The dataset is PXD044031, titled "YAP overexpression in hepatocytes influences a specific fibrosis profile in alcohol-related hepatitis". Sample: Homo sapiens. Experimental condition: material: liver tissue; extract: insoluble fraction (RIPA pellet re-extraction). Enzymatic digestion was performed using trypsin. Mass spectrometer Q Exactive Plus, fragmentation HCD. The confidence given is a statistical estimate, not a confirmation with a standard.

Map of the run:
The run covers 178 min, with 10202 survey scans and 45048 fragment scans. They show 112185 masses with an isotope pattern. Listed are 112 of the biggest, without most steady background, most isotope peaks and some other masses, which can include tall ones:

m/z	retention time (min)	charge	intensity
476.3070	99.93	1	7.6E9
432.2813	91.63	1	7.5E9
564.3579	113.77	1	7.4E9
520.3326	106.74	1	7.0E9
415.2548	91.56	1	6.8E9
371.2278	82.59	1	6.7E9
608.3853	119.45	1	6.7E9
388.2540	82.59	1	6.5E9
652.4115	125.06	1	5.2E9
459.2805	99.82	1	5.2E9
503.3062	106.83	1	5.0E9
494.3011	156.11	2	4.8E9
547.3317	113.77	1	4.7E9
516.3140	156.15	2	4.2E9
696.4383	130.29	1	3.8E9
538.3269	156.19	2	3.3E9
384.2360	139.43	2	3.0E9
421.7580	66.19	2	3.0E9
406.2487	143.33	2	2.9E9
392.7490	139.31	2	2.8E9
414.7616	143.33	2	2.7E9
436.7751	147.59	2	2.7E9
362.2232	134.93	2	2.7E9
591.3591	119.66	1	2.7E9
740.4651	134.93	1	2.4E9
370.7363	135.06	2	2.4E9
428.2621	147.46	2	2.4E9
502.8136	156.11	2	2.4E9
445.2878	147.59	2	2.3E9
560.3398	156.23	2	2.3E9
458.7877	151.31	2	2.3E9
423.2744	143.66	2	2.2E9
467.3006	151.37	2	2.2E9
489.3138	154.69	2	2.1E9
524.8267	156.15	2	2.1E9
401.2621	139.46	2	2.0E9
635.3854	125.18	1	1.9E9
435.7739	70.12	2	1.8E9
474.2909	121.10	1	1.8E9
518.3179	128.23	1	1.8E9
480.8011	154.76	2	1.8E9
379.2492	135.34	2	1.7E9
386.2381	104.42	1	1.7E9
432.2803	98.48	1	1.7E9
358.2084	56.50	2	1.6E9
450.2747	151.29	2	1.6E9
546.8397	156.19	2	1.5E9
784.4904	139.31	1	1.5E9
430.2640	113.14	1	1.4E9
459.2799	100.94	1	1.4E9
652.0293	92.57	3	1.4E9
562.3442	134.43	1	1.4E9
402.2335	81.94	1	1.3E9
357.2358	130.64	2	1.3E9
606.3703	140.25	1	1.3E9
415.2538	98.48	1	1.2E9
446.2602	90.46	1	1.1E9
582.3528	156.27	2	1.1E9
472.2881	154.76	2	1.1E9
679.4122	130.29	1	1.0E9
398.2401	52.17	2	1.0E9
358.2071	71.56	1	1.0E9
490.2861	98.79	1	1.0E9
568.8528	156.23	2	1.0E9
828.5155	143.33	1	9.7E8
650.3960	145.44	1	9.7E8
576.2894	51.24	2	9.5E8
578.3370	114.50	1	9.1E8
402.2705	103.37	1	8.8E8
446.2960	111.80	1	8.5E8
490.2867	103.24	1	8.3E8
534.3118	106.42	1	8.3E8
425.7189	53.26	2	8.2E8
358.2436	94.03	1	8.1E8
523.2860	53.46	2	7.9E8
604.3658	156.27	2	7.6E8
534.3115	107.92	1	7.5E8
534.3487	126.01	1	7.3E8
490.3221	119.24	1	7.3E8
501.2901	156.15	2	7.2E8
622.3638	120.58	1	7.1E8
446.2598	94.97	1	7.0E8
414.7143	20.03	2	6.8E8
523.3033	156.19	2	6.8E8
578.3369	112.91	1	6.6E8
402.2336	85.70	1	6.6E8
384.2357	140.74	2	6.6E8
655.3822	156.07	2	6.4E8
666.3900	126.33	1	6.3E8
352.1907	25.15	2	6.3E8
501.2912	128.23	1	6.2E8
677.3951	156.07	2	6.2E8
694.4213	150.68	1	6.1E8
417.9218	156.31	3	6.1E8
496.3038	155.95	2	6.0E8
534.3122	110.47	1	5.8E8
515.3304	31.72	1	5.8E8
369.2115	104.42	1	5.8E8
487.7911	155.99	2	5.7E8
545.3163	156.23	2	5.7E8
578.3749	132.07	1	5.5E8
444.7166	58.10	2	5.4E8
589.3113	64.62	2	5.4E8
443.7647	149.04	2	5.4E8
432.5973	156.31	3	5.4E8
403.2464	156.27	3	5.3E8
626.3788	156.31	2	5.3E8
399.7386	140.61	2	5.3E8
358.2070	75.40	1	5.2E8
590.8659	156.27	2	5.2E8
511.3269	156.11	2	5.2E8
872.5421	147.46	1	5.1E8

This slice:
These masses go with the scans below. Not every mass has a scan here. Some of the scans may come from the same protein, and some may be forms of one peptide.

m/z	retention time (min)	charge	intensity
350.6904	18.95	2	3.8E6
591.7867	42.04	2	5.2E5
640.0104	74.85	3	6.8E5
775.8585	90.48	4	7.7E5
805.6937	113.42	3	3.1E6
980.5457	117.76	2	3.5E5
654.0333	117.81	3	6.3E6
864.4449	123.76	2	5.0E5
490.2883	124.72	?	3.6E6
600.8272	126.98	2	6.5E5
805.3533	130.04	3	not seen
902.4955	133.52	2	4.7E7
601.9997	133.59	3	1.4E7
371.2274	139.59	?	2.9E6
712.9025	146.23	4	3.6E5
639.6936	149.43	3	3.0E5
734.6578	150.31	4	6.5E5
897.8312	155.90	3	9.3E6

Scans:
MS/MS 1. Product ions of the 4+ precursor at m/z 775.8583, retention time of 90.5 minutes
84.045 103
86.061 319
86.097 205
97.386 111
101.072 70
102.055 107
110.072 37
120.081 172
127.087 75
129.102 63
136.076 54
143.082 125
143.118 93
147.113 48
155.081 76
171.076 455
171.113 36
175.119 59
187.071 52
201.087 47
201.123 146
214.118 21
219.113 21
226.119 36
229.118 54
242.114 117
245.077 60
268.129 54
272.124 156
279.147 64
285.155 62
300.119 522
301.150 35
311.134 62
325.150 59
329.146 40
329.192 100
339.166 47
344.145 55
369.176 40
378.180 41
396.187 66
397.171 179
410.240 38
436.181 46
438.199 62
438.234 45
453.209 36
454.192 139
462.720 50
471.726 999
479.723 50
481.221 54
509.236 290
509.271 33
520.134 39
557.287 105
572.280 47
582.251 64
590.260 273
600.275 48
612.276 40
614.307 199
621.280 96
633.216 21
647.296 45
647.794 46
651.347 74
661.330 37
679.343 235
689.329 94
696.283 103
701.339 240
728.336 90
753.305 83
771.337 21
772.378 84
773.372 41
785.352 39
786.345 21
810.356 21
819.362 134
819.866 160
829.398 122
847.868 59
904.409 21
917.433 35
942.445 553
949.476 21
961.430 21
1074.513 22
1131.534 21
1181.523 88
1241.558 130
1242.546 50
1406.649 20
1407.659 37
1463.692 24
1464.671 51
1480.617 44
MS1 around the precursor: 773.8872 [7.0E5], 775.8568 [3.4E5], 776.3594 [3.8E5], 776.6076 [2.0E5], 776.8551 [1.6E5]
Ion assignments: 175.119 y1 +R; 329.192 y3 +GP; 557.287 y5 +PM; 279.147 y5++; 614.307 y6 +G; 701.339 y7 +S; 772.378 y8 +A; 829.398 y9 +G; 942.445 y10 +P[+15.9949]; 471.726 y10++; 1241.558 y13 +P[+15.9949]GE; 621.280 y13++; 819.362 y17++; 847.868 y18++ +G; 171.113 b2 +GL; 438.234 b5 +P[+15.9949]GP; 679.343 b8 +P[+15.9949]GA; 1074.513 b12; 1131.534 b13 +G; 1463.692 b16 +FQG; 378.180 y8-NH3++; 462.720 y10-H2O++; 612.276 y13-H2O++; 810.356 y17-H2O++; 661.330 b8-H2O; 143.118 a2; 410.240 a5; 651.347 a8; 127.087 internal GP-CO; 143.082 internal P[+15.9949]G-CO; 155.081 internal GP; 171.076 internal P[+15.9949]G; 187.071 internal GE; 226.119 internal PQ; 242.114 internal P[+15.9949]GA; 268.129 internal P[+15.9949]GP; 300.119 internal P[+15.9949]GE; 325.150 internal GPP[+15.9949]G; 329.146 internal P[+15.9949]GAS; 339.166 internal PP[+15.9949]GA; 396.187 internal P[+15.9949]GPQ; 397.171 internal PP[+15.9949]GE; 438.199 internal P[+15.9949]GPP[+15.9949]G; 453.209 internal P[+15.9949]GPQG; 509.236 internal P[+15.9949]GPP[+15.9949]GA; 600.275 internal P[+15.9949]GPQGF; 84.045 imm. E-H2O; 86.097 imm. L/I; 101.072 imm. Q; 102.055 imm. E; 120.081 imm. F; 819.866 y17++ M+1
Leading candidate: GLP[+15.9949]GPP[+15.9949]GAP[+15.9949]GPQGFQGPP[+15.9949]GEP[+15.9949]GEP[+15.9949]GASGPMGPR (prob. 70%)
From: Collagen alpha-1(I) chain (COL1A1, P02452), if the peptide is right

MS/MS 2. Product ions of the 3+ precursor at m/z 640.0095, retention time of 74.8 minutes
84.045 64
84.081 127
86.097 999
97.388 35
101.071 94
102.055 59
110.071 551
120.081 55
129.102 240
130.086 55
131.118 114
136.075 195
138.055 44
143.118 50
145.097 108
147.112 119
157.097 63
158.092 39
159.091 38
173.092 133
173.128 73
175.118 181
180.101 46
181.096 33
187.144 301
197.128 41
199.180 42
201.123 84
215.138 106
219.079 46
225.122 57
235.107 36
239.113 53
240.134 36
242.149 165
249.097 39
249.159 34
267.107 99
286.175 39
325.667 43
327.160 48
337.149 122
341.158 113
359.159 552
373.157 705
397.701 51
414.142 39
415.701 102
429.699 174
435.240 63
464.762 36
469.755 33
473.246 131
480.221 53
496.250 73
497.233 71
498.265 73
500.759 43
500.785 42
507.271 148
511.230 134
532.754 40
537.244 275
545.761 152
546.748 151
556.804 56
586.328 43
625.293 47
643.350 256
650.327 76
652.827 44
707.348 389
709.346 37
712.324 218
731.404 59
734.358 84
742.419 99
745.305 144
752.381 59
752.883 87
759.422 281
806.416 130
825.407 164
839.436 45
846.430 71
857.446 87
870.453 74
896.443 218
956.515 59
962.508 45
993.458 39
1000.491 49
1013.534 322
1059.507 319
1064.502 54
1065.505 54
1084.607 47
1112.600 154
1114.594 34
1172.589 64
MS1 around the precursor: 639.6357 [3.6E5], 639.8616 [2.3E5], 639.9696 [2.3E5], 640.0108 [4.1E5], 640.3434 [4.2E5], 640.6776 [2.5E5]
Ion assignments: 175.118 y1 +R; 480.221 y4 +TM[+15.9949]G; 537.244 y5 +G; 650.327 y6 +L; 325.667 y6++; 707.348 y7 +G; 806.416 y8 +V; 962.508 y10 +GV; 173.092 b2 +TA; 857.446 b9; 956.515 b10 +V; 1013.534 b11 +G; 507.271 b11++; 1112.600 b12 +V; 556.804 b12++; 158.092 y1-NH3; 586.328 y6-CH4SO; 643.350 y7-CH4SO; 742.419 y8-CH4SO; 473.246 y10-NH3++; 839.436 b9-H2O; 469.755 b10-H2O++; 498.265 b11-H2O++; 145.097 a2; 1084.607 a12; 86.097 imm. L/I
Leading candidate: TASARPVSSVGVVGLGTM[+15.9949]GR (prob. 98%)
From: Peroxisomal bifunctional enzyme (EHHADH, Q08426)
Apparently also in the isolation window: HEM[+15.9949]PPHIYAISESAYR (3+, m/z 639.64): 267.107 b2; 414.142 b3; 496.250 y4; 625.293 y5; 712.324 y6; 745.305 b6; 825.407 y7; 896.443 y8; 1059.507 y9; 1172.589 y10

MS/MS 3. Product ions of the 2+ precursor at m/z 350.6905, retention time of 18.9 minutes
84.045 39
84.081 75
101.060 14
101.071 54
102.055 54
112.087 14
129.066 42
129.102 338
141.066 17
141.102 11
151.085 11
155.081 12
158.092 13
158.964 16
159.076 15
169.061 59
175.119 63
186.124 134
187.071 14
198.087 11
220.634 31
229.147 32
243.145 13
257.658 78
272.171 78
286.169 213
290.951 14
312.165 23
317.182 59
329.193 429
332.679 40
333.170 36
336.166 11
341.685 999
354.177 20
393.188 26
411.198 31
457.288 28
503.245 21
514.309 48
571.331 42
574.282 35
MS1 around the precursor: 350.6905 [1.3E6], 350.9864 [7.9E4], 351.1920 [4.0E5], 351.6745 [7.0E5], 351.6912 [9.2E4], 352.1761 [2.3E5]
Ion assignments: 175.119 y1 +R; 272.171 y2 +P; 329.193 y3 +G; 457.288 y4 +K; 229.147 y4++; 514.309 y5 +G; 257.658 y5++; 571.331 y6 +G; 286.169 y6++; 187.071 b2 +EG; 158.092 y1-NH3; 312.165 y3-NH3; 220.634 y4-NH3++; 169.061 b2-H2O; 354.177 b4-H2O; 411.198 b5-H2O; 102.055 a1; 159.076 a2; 341.685 parent-H2O++; 155.081 internal GP; 186.124 internal GK; 243.145 internal GGK; 84.045 imm. E-H2O; 84.081 imm. K-NH3; 112.087 imm. R-NH3
Leading candidate: EGGKGPR (prob. 99%)
From: Collagen alpha-1(I) chain (COL1A1, P02452) (or a close relative)

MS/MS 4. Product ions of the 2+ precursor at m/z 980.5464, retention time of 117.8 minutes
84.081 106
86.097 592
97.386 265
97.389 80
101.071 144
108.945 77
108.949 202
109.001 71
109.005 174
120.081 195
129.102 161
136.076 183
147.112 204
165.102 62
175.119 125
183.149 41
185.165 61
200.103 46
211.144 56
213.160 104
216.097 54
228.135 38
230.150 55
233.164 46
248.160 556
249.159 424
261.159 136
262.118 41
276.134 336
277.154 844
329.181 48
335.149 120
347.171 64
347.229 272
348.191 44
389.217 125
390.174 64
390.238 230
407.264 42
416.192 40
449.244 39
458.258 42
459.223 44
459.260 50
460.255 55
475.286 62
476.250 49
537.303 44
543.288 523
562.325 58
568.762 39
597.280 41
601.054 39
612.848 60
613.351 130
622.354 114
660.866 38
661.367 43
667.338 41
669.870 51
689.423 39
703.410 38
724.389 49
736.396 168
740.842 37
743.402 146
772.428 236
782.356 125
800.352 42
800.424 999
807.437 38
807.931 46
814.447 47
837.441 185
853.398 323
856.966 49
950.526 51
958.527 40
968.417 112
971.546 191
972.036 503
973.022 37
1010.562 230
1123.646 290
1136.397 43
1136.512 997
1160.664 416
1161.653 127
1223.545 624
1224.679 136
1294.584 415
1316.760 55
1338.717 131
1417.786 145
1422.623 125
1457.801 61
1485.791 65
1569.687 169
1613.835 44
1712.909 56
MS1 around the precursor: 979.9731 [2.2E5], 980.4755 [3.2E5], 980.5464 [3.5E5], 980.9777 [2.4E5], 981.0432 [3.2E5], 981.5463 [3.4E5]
Ion assignments: 147.112 y1 +K; 248.160 y2 +T; 347.229 y3 +V; 475.286 y4 +Q; 622.354 y5 +F; 736.396 y6 +N; 837.441 y7 +T; 950.526 y8 +L; 1160.664 y10 +PL; 1417.786 y13 +SGI; 543.288 b5; 800.424 b8 +SGI; 449.244 b9++ +P; 1010.562 b10 +L; 1123.646 b11 +L; 562.325 b11++; 1224.679 b12 +T; 612.848 b12++; 1338.717 b13 +N; 669.870 b13++; 1485.791 b14 +F; 743.402 b14++; 1613.835 b15 +Q; 807.437 b15++; 1712.909 b16 +V; 856.966 b16++; 129.102 y1-H2O; 230.150 y2-H2O; 458.258 y4-NH3; 807.931 y15-NH3++; 660.866 b13-H2O++; 772.428 a8; 1457.801 a14; 971.546 parent-H2O++; 972.036 parent-NH3++; 183.149 internal IP-CO; 211.144 internal IP; 216.097 internal TN; 228.135 internal QV; 262.118 internal NF; 276.134 internal FQ; 329.181 internal LTN; 390.174 internal NFQ; 476.250 internal LTNF; 84.081 imm. K-NH3; 86.097 imm. L/I; 101.071 imm. Q; 120.081 imm. F; 661.367 b13-H2O++ M+1
Leading candidate: RTAVDSGIPLLTNFQVTK (prob. 99%)
From: Carbamoyl-phosphate synthase [ammonia], mitochondrial (CPS1, P31327)
Apparently also in the isolation window: LYIFQASPADAGQYVC[+57.0215]R (2+, m/z 979.97): 175.119 y1; 277.154 b2; 335.149 y2; 390.238 b3; 537.303 b4; 597.280 y4; 782.356 y6; 853.398 y7; 968.417 y8; 1136.512 y10; 1223.545 y11; 1294.584 y12

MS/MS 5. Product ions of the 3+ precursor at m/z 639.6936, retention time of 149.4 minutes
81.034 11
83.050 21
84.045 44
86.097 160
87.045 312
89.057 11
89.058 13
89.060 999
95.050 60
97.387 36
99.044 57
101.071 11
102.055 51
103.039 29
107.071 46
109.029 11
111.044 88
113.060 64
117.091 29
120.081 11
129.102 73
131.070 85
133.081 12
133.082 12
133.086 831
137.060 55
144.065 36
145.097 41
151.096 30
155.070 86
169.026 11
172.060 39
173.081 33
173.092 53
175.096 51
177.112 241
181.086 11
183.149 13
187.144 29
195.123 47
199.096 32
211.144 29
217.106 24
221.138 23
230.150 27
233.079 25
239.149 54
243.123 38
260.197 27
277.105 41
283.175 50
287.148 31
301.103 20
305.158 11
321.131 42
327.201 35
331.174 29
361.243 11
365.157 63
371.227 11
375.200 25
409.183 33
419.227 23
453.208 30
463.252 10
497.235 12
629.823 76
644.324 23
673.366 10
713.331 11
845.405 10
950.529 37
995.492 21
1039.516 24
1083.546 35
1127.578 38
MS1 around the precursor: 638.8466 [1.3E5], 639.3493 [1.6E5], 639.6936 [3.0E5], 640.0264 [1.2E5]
Ion assignments: 260.197 y2 +KL; 361.243 y3 +T; 950.529 y8; 173.092 b2 +TA; 644.324 b7; 145.097 a2; 84.045 imm. Q-NH3; 86.097 imm. L/I; 101.071 imm. Q; 120.081 imm. F
Leading candidate: TAVDSGIPLLTNFQVTKL (prob. 50%)
From: Carbamoyl-phosphate synthase [ammonia], mitochondrial (CPS1, P31327), if the peptide is right

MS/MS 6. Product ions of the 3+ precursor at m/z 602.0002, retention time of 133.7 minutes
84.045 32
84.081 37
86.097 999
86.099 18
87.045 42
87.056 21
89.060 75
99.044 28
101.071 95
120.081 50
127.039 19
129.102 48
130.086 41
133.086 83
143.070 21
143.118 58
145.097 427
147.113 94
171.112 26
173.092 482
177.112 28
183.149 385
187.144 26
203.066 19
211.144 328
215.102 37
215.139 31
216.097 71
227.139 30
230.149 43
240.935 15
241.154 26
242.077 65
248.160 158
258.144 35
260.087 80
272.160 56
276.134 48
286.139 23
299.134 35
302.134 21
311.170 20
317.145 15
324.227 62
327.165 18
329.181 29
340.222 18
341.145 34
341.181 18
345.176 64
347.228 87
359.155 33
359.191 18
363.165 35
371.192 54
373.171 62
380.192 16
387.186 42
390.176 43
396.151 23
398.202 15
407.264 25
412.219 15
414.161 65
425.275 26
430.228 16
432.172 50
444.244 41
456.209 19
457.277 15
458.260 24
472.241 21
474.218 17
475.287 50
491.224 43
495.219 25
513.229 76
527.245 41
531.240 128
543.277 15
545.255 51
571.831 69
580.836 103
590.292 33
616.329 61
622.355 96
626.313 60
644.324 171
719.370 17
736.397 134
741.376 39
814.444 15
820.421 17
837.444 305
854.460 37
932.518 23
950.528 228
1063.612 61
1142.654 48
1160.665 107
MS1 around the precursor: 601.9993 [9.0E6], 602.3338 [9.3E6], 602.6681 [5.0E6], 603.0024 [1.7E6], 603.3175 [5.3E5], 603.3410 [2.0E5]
Against scan 4, this peptide measures about 156.10 Da lighter. Shared peaks include scan 4's y2, y3, y4, y5, y6, y7, y8 and y10. Moved by the same mass: that scan's b5 to 387.186 (b4 here), b8 to 644.324 (b7 here), b10 to 854.460 (b9 here).
Ion assignments: 147.113 y1 +K; 248.160 y2 +T; 347.228 y3 +V; 475.287 y4 +Q; 622.355 y5 +F; 736.397 y6 +N; 837.444 y7 +T; 950.528 y8 +L; 1063.612 y9 +L; 1160.665 y10 +P; 580.836 y10++; 173.092 b2 +TA; 272.160 b3 +V; 387.186 b4 +D; 474.218 b5 +S; 531.240 b6 +G; 644.324 b7 +I; 741.376 b8 +P; 854.460 b9 +L; 129.102 y1-H2O; 130.086 y1-NH3; 230.149 y2-H2O; 457.277 y4-H2O; 458.260 y4-NH3; 719.370 y6-NH3; 820.421 y7-NH3; 932.518 y8-H2O; 1142.654 y10-H2O; 571.831 y10-H2O++; 456.209 b5-H2O; 513.229 b6-H2O; 626.313 b7-H2O; 145.097 a2; 359.191 a4; 616.329 a7; 143.118 internal AV-CO; 171.112 internal AV; 183.149 internal IP-CO; 187.144 internal LT-CO; 203.066 internal DS; 211.144 internal IP; 215.102 internal VD; 215.139 internal LT; 216.097 internal TN; 242.077 internal DSG-H2O; 258.144 internal SGI; 260.087 internal DSG; 276.134 internal FQ; 286.139 internal AVD; 302.134 internal VDS; 311.170 internal LTN-H2O; 324.227 internal IPL; 329.181 internal LTN; 359.155 internal VDSG; 363.165 internal TNF; 373.171 internal AVDS; 390.176 internal NFQ; 425.275 internal PLLT; 491.224 internal TNFQ; 84.045 imm. Q-NH3; 84.081 imm. K-NH3; 86.097 imm. L/I; 87.056 imm. N; 101.071 imm. Q; 120.081 imm. F
Leading candidate: TAVDSGIPLLTNFQVTK (prob. 99%)
From: Carbamoyl-phosphate synthase [ammonia], mitochondrial (CPS1, P31327)

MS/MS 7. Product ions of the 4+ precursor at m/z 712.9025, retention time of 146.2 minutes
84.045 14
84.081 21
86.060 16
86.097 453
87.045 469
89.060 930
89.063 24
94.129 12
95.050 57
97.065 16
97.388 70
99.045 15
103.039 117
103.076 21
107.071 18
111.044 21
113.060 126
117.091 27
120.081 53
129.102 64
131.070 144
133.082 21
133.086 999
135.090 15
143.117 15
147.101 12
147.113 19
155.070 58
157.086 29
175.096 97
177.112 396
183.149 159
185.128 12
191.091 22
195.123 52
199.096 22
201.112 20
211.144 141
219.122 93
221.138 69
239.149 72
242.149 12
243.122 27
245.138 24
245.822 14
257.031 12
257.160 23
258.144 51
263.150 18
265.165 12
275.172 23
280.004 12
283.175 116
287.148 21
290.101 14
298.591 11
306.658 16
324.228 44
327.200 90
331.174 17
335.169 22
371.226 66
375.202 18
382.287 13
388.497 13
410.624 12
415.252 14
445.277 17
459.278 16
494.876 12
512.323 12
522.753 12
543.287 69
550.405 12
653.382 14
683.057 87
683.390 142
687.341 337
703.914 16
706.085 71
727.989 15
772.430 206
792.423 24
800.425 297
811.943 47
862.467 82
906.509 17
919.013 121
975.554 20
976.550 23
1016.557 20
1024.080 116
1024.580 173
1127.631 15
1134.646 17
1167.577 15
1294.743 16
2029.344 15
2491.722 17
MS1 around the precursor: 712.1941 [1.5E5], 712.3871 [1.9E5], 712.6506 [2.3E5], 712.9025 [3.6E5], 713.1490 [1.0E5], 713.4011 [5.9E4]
Ion assignments: 147.113 y1 +K; 275.172 y2 +Q; 445.277 y4 +AV; 792.423 y7 +FAE; 1134.646 y10 +TKL; 811.943 y14++; 862.467 y15++ +T; 919.013 y16++ +L; 975.554 y17++ +L; 1024.080 y18++ +P; 683.057 y18+++; 543.287 b5; 687.341 b7 +SG; 800.425 b8 +I; 129.102 y1-H2O; 257.160 y2-H2O; 258.144 y2-NH3; 306.658 b6-H2O++; 335.169 b7-H2O++; 772.430 a8; 324.228 internal IPL; 375.202 internal FQV; 84.045 imm. E-H2O; 84.081 imm. K-NH3; 86.097 imm. L/I; 120.081 imm. F; 683.390 y18+++ M+1; 1024.580 y18++ M+1
Leading candidate: RTAVDSGIPLLTNFQVTKLFAEAVQK as its M+2 isotope (prob. 90%)
From: Carbamoyl-phosphate synthase [ammonia], mitochondrial (CPS1, P31327)

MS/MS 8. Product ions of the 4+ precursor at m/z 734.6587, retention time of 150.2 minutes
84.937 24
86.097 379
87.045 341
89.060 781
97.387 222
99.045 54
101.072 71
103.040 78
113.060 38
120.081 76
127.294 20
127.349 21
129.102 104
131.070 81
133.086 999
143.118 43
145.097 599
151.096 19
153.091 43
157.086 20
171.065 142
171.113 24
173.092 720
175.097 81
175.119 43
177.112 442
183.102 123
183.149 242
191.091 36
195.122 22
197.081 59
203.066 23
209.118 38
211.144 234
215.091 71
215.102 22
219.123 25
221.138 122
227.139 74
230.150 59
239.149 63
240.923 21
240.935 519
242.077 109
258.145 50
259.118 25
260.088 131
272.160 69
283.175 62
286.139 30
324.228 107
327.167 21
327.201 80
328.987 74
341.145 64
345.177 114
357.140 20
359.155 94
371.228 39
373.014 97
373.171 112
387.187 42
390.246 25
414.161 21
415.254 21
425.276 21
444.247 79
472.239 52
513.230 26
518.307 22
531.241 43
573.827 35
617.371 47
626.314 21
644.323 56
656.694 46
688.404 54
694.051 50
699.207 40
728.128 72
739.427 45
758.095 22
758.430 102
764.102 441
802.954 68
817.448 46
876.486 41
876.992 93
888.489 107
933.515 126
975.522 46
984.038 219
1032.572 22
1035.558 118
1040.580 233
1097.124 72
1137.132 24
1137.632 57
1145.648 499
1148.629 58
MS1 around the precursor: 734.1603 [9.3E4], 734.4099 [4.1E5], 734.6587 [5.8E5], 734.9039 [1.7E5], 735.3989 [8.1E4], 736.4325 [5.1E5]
Ion assignments: 175.119 y1 +R; 390.246 y3 +KS; 518.307 y4 +Q; 617.371 y5 +V; 688.404 y6 +A; 817.448 y7 +E; 888.489 y8 +A; 1035.558 y9 +F; 802.954 y14++; 876.486 y15++ +F; 933.515 y16++ +N; 984.038 y17++ +T; 1040.580 y18++ +L; 694.051 y18+++; 1097.124 y19++ +L; 1145.648 y20++ +P; 764.102 y20+++; 173.092 b2 +TA; 272.160 b3 +V; 387.187 b4 +D; 531.241 b6 +SG; 644.323 b7 +I; 975.522 y17-NH3++; 1137.132 y20-NH3++; 513.230 b6-H2O; 626.314 b7-H2O; 145.097 a2; 242.077 internal DSG-H2O; 258.145 internal SGI; 260.088 internal DSG; 286.139 internal AVD; 324.228 internal IPL; 359.155 internal VDSG; 373.171 internal AVDS; 425.276 internal PLLT; 86.097 imm. L/I; 101.072 imm. Q; 120.081 imm. F; 876.992 y15++ M+1; 1137.632 y20-NH3++ M+1
Leading candidate: TAVDSGIPLLTNFQVTKLFAEAVQKSR as its M+2 isotope (prob. 99%)
From: Carbamoyl-phosphate synthase [ammonia], mitochondrial (CPS1, P31327)

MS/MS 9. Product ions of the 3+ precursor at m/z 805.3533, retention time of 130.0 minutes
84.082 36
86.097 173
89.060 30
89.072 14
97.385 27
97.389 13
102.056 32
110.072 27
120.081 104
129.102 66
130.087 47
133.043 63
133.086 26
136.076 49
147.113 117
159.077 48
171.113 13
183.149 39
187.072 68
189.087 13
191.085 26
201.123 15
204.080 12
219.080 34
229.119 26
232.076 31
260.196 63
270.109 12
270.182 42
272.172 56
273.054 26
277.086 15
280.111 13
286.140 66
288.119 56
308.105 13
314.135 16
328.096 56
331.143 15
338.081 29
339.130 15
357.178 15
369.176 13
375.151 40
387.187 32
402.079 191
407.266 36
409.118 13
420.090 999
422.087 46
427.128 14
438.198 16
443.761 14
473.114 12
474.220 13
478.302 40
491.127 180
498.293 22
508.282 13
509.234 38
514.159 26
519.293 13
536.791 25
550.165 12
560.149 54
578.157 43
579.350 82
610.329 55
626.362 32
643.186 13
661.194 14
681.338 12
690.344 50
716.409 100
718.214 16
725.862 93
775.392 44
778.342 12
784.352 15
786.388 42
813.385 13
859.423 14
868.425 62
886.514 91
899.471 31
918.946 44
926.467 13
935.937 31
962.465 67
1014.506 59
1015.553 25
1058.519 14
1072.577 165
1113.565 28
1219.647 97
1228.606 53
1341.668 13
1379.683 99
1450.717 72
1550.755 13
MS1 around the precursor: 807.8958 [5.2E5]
Ion assignments: 147.113 y1 +K; 260.196 y2 +L; 407.266 y3 +F; 478.302 y4 +A; 579.350 y5 +T; 716.409 y6 +H; 886.514 y8 +GI; 443.761 y8++; 1015.553 y9 +E; 508.282 y9++; 1072.577 y10 +G; 536.791 y10++; 1219.647 y11 +F; 610.329 y11++; 1379.683 y12 +C[+57.0215]; 690.344 y12++; 1450.717 y13 +A; 725.862 y13++; 775.392 y14++ +V; 868.425 y16++ +GE; 918.946 y17++ +T; 962.465 y18++ +S; 273.054 b2 +C[+39.9949]E; 420.090 b3 +M[+15.9949]; 491.127 b4 +A; 578.157 b5 +S; 129.102 y1-H2O; 130.087 y1-NH3; 681.338 y12-H2O++; 859.423 y16-H2O++; 402.079 b3-H2O; 427.128 b4-CH4SO; 473.114 b4-H2O; 514.159 b5-CH4SO; 560.149 b5-H2O; 661.194 b6-H2O; 718.214 b7-H2O; 550.165 a5; 159.077 internal AS; 171.113 internal VA; 187.072 internal GE; 189.087 internal ST; 191.085 internal M[+15.9949]A-CO; 201.123 internal EV-CO; 204.080 internal AC[+57.0215]-CO; 219.080 internal M[+15.9949]A; 229.119 internal EV; 232.076 internal AC[+57.0215]; 270.109 internal TGE-H2O; 277.086 internal EM[+15.9949]; 280.111 internal C[+57.0215]F-CO; 286.140 internal GEV; 288.119 internal TGE; 308.105 internal C[+57.0215]F; 331.143 internal VAC[+57.0215]; 357.178 internal GEVA; 375.151 internal STGE; 387.187 internal TGEV; 84.082 imm. K-NH3; 86.097 imm. L/I; 102.056 imm. E; 110.072 imm. H; 120.081 imm. F; 133.043 imm. C(cam)
Leading candidate: C[+39.9949]EM[+15.9949]ASTGEVAC[+57.0215]FGEGIHTAFLK (prob. 75%)
From: Carbamoyl-phosphate synthase [ammonia], mitochondrial (CPS1, P31327), if the peptide is right

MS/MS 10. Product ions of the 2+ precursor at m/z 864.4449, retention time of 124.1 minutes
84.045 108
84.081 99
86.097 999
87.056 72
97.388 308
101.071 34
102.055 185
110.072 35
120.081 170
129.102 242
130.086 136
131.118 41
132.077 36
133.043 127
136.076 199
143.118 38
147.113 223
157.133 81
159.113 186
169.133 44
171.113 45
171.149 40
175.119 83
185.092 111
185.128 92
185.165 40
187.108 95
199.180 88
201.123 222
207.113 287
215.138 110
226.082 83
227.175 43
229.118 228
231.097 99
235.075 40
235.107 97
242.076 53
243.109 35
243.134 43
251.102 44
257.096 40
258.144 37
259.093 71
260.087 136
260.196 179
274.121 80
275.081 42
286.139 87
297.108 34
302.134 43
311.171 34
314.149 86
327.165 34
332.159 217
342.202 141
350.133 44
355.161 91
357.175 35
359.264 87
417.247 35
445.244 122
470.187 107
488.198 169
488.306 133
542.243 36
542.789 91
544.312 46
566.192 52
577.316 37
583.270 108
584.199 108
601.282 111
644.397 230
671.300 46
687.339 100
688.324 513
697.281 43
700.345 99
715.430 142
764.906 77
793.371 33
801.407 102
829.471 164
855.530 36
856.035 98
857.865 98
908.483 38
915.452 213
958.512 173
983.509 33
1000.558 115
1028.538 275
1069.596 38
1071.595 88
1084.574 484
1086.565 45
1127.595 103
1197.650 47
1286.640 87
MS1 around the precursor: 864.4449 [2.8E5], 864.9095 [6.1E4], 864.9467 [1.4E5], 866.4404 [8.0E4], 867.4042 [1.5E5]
Ion assignments: 147.113 y1 +K; 688.324 y6; 801.407 y7 +L; 915.452 y8 +N; 1028.538 y9 +I; 1127.595 y10 +V; 260.087 b3 +DGS; 488.198 b5 +ID; 601.282 b6 +L; 700.345 b7 +V; 129.102 y1-H2O; 130.086 y1-NH3; 671.300 y6-NH3; 242.076 b3-H2O; 355.161 b4-H2O; 470.187 b5-H2O; 583.270 b6-H2O; 258.144 internal GSI; 342.202 internal IDL; 84.081 imm. K-NH3; 86.097 imm. L/I; 87.056 imm. N
Leading candidate: DGSIDLVINLPNN[+0.9840]NTK (prob. 50%); alternatively DGSIDLVINLPNNN[+0.9840]TK (prob. 30%); alternatively DGSIDLVINLPN[+0.9840]NNTK (prob. 15%)
Localization is not certain.
From: Carbamoyl-phosphate synthase [ammonia], mitochondrial (CPS1, P31327)

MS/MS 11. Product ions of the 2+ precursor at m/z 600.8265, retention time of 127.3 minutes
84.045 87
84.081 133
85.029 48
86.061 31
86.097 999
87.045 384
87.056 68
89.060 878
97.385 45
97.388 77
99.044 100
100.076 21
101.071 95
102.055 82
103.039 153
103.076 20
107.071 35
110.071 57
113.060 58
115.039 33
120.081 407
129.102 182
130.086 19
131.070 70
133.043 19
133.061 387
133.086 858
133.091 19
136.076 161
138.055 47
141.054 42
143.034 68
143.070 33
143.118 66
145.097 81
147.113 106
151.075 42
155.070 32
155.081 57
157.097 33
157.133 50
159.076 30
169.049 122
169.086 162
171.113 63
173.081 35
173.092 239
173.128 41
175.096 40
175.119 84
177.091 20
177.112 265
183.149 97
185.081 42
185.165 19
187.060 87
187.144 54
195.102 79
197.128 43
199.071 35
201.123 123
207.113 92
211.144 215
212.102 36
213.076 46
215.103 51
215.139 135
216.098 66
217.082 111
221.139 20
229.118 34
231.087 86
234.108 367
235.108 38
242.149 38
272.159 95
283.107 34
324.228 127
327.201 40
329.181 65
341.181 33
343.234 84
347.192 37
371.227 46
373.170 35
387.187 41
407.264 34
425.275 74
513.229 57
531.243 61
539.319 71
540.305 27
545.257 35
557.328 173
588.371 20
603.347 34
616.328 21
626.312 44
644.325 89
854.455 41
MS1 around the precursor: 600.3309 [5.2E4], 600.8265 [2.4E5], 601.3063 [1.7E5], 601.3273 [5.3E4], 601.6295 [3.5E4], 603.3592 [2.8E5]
Against scan 6, the neutral mass is about 603.34 Da lighter. Recurring here: scan 6's b2, b3, b4, b6, b7 and b9. Shifted by that mass: scan 6's y6 to 133.061 (y1 here), y7 to 234.108 (y2 here), y8 to 347.192 (y3 here), y10 to 557.328 (y5 here).
Ion assignments: 133.061 y1 +N; 234.108 y2 +T; 347.192 y3 +L; 557.328 y5 +PL; 173.092 b2 +TA; 272.159 b3 +V; 387.187 b4 +D; 531.243 b6 +SG; 644.325 b7 +I; 854.455 b9 +PL; 216.098 y2-H2O; 217.082 y2-NH3; 329.181 y3-H2O; 539.319 y5-H2O; 540.305 y5-NH3; 155.081 b2-H2O; 513.229 b6-H2O; 626.312 b7-H2O; 145.097 a2; 616.328 a7; 324.228 internal IPL; 373.170 internal AVDS; 425.275 internal PLLT; 86.097 imm. L/I; 87.056 imm. N
Leading candidate: TAVDSGIPLLTN (prob. 99%)
From: Carbamoyl-phosphate synthase [ammonia], mitochondrial (CPS1, P31327)

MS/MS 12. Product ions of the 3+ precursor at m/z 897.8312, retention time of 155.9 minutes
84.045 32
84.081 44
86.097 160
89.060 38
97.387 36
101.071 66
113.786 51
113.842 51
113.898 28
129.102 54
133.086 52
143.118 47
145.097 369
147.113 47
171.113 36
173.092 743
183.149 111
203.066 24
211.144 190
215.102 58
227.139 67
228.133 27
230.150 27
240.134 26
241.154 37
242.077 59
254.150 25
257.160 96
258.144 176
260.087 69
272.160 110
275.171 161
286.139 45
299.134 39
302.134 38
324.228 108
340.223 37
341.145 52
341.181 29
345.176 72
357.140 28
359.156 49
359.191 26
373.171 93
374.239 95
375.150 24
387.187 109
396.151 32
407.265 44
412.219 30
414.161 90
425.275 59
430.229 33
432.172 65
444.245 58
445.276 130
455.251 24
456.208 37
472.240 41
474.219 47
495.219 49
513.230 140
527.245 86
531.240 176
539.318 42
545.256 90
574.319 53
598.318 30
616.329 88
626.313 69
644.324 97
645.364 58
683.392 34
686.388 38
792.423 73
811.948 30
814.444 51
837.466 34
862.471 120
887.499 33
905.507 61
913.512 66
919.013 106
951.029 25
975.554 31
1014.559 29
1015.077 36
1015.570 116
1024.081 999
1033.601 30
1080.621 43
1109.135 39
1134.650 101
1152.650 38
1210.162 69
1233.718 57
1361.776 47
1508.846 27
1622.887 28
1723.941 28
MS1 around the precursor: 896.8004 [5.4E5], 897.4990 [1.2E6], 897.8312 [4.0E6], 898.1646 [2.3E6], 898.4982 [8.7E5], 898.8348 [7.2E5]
Ion assignments: 147.113 y1 +K; 275.171 y2 +Q; 374.239 y3 +V; 445.276 y4 +A; 574.319 y5 +E; 792.423 y7 +FA; 905.507 y8 +L; 1033.601 y9 +K; 1134.650 y10 +T; 1233.718 y11 +V; 1361.776 y12 +Q; 1508.846 y13 +F; 1622.887 y14 +N; 811.948 y14++; 1723.941 y15 +T; 862.471 y15++; 919.013 y16++ +L; 975.554 y17++ +L; 1024.081 y18++ +P; 1080.621 y19++ +I; 1109.135 y20++ +G; 1152.650 y21++ +S; 1210.162 y22++ +D; 173.092 b2 +TA; 272.160 b3 +V; 387.187 b4 +D; 474.219 b5 +S; 531.240 b6 +G; 644.324 b7 +I; 129.102 y1-H2O; 257.160 y2-H2O; 258.144 y2-NH3; 887.499 y8-H2O; 1015.077 y18-H2O++; 1015.570 y18-NH3++; 254.150 b3-H2O; 456.208 b5-H2O; 513.230 b6-H2O; 626.313 b7-H2O; 1014.559 b19-H2O++; 145.097 a2; 359.191 a4; 616.329 a7; 143.118 internal AV-CO; 171.113 internal AV; 183.149 internal IP-CO; 203.066 internal DS; 211.144 internal IP; 215.102 internal VD; 228.133 internal QV; 230.150 internal TK; 242.077 internal DSG-H2O; 260.087 internal DSG; 286.139 internal AVD; 302.134 internal VDS; 324.228 internal IPL; 359.156 internal VDSG; 373.171 internal AVDS; 425.275 internal PLLT; 539.318 internal PLLTN; 686.388 internal PLLTNF; 84.045 imm. E-H2O; 84.081 imm. K-NH3; 86.097 imm. L/I; 101.071 imm. Q
Leading candidate: TAVDSGIPLLTNFQVTKLFAEAVQK as its M+1 isotope (prob. 99%)
From: Carbamoyl-phosphate synthase [ammonia], mitochondrial (CPS1, P31327)

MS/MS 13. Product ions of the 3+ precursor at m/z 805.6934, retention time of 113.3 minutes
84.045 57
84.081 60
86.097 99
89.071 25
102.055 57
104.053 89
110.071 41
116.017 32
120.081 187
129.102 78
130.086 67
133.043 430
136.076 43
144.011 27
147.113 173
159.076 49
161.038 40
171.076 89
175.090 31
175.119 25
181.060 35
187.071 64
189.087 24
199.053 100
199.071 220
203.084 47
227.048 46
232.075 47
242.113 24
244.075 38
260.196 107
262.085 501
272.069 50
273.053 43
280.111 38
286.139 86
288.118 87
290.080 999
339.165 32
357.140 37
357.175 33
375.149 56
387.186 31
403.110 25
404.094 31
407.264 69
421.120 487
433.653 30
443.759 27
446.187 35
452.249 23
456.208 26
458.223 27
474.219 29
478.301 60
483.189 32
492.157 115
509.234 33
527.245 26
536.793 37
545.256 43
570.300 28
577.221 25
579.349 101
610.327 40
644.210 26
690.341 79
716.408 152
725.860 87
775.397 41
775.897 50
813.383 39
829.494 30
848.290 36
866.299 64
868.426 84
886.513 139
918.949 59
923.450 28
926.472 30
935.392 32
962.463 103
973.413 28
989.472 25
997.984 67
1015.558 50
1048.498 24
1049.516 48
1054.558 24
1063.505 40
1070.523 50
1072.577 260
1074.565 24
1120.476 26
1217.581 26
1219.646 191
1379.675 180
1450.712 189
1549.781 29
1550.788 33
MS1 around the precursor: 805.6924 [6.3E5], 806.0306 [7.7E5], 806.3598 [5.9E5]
Ion assignments: 147.113 y1 +K; 260.196 y2 +L; 407.264 y3 +F; 478.301 y4 +A; 579.349 y5 +T; 716.408 y6 +H; 829.494 y7 +I; 886.513 y8 +G; 443.759 y8++; 1015.558 y9 +E; 1072.577 y10 +G; 536.793 y10++; 1219.646 y11 +F; 610.327 y11++; 1379.675 y12 +C[+57.0215]; 690.341 y12++; 1450.712 y13 +A; 725.860 y13++; 1549.781 y14 +V; 775.397 y14++; 868.426 y16++ +GE; 918.949 y17++ +T; 962.463 y18++ +S; 997.984 y19++ +A; 1063.505 y20++ +M; 290.080 b2 +C[+57.0215]E; 421.120 b3 +M; 492.157 b4 +A; 866.299 b8; 129.102 y1-H2O; 130.086 y1-NH3; 1054.558 y10-H2O; 989.472 y19-NH3++; 272.069 b2-H2O; 403.110 b3-H2O; 848.290 b8-H2O; 133.043 a1; 262.085 a2; 159.076 internal AS; 171.076 internal ST-H2O; 175.090 internal MA-CO; 187.071 internal GE; 189.087 internal ST; 203.084 internal MA; 232.075 internal AC[+57.0215]; 286.139 internal GEV; 288.118 internal TGE; 357.175 internal GEVA; 375.149 internal STGE; 387.186 internal TGEV; 84.045 imm. E-H2O; 84.081 imm. K-NH3; 86.097 imm. L/I; 102.055 imm. E; 104.053 imm. M; 110.071 imm. H; 120.081 imm. F; 775.897 y14++ M+1; 1550.788 y14 M+1
Leading candidate: C[+57.0215]EMASTGEVAC[+57.0215]FGEGIHTAFLK (prob. 90%)
From: Carbamoyl-phosphate synthase [ammonia], mitochondrial (CPS1, P31327)

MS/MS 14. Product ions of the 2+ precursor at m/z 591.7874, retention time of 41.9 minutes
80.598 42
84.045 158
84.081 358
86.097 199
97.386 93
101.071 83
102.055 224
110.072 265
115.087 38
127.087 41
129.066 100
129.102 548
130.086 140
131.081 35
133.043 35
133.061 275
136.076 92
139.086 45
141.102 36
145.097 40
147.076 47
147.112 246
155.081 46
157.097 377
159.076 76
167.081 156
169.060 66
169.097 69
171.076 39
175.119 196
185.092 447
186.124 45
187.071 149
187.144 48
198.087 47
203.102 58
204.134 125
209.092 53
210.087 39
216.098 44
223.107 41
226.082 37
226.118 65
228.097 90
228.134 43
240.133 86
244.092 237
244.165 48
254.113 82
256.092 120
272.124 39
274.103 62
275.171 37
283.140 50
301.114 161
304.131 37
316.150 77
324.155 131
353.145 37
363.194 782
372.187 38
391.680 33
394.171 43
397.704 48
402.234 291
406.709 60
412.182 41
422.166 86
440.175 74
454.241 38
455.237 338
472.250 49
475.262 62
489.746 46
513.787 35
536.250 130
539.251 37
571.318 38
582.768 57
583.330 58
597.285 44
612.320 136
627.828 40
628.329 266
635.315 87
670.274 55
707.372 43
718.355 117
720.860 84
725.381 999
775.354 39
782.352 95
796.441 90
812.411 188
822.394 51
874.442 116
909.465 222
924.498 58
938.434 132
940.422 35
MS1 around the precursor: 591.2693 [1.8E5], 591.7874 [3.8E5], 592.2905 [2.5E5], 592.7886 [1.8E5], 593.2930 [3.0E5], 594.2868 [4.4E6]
Ion assignments: 147.112 y1 +K; 204.134 y2 +G; 402.234 y4 +PT; 628.329 y6 +PE; 725.381 y7 +P; 363.194 y7++; 812.411 y8 +S; 406.709 y8++; 909.465 y9 +P; 455.237 y9++; 187.071 b2 +EG; 274.103 b3 +S; 129.102 y1-H2O; 130.086 y1-NH3; 186.124 y2-H2O; 707.372 y7-H2O; 397.704 y8-H2O++; 489.746 y10-H2O++; 169.060 b2-H2O; 256.092 b3-H2O; 353.145 b4-H2O; 440.175 b5-H2O; 102.055 a1; 159.076 a2; 254.113 internal SPS-H2O; 272.124 internal SPS; 324.155 internal PPE; 84.045 imm. E-H2O; 84.081 imm. K-NH3
Leading candidate: EGSPSPPEPTGK (prob. 99%)
From: Transforming growth factor beta-1-induced transcript 1 protein (TGFB1I1, O43294)

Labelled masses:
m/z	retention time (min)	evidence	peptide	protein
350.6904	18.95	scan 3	EGGKGPR	COL1A1 (or a close relative)
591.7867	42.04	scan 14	EGSPSPPEPTGK	TGFB1I1
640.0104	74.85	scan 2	TASARPVSSVGVVGLGTM[+15.9949]GR	EHHADH
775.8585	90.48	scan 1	GLP[+15.9949]GPP[+15.9949]GAP[+15.9949]GPQGFQGPP[+15.9949]GEP[+15.9949]GEP[+15.9949]GASGPMGPR (uncertain)	COL1A1, if the peptide is right
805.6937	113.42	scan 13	C[+57.0215]EMASTGEVAC[+57.0215]FGEGIHTAFLK	CPS1
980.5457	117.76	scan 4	RTAVDSGIPLLTNFQVTK	CPS1
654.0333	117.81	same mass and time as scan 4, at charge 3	RTAVDSGIPLLTNFQVTK	CPS1
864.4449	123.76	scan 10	DGSIDLVINLPNN[+0.9840]NTK (site uncertain)	CPS1
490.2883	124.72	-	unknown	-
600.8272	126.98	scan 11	TAVDSGIPLLTN	CPS1
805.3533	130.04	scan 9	C[+39.9949]EM[+15.9949]ASTGEVAC[+57.0215]FGEGIHTAFLK (uncertain)	CPS1, if the peptide is right
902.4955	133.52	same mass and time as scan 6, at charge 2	TAVDSGIPLLTNFQVTK	CPS1
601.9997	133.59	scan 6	TAVDSGIPLLTNFQVTK	CPS1
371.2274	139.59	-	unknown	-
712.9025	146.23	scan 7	RTAVDSGIPLLTNFQVTKLFAEAVQK as its M+2 isotope	CPS1
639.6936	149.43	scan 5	TAVDSGIPLLTNFQVTKL (uncertain)	CPS1, if the peptide is right
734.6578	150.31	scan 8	TAVDSGIPLLTNFQVTKLFAEAVQKSR as its M+2 isotope	CPS1
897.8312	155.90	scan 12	TAVDSGIPLLTNFQVTKLFAEAVQK as its M+1 isotope	CPS1

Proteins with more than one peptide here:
- Scans 4, 6, 7, 8, 10, 11, 12 and 13: 8 peptides of Carbamoyl-phosphate synthase [ammonia], mitochondrial (CPS1, P31327). These scans cover residues 1327-1348, 1429-1444 and 1454-1481 of its 1500 residues. Scans 5 and 9 may belong here too.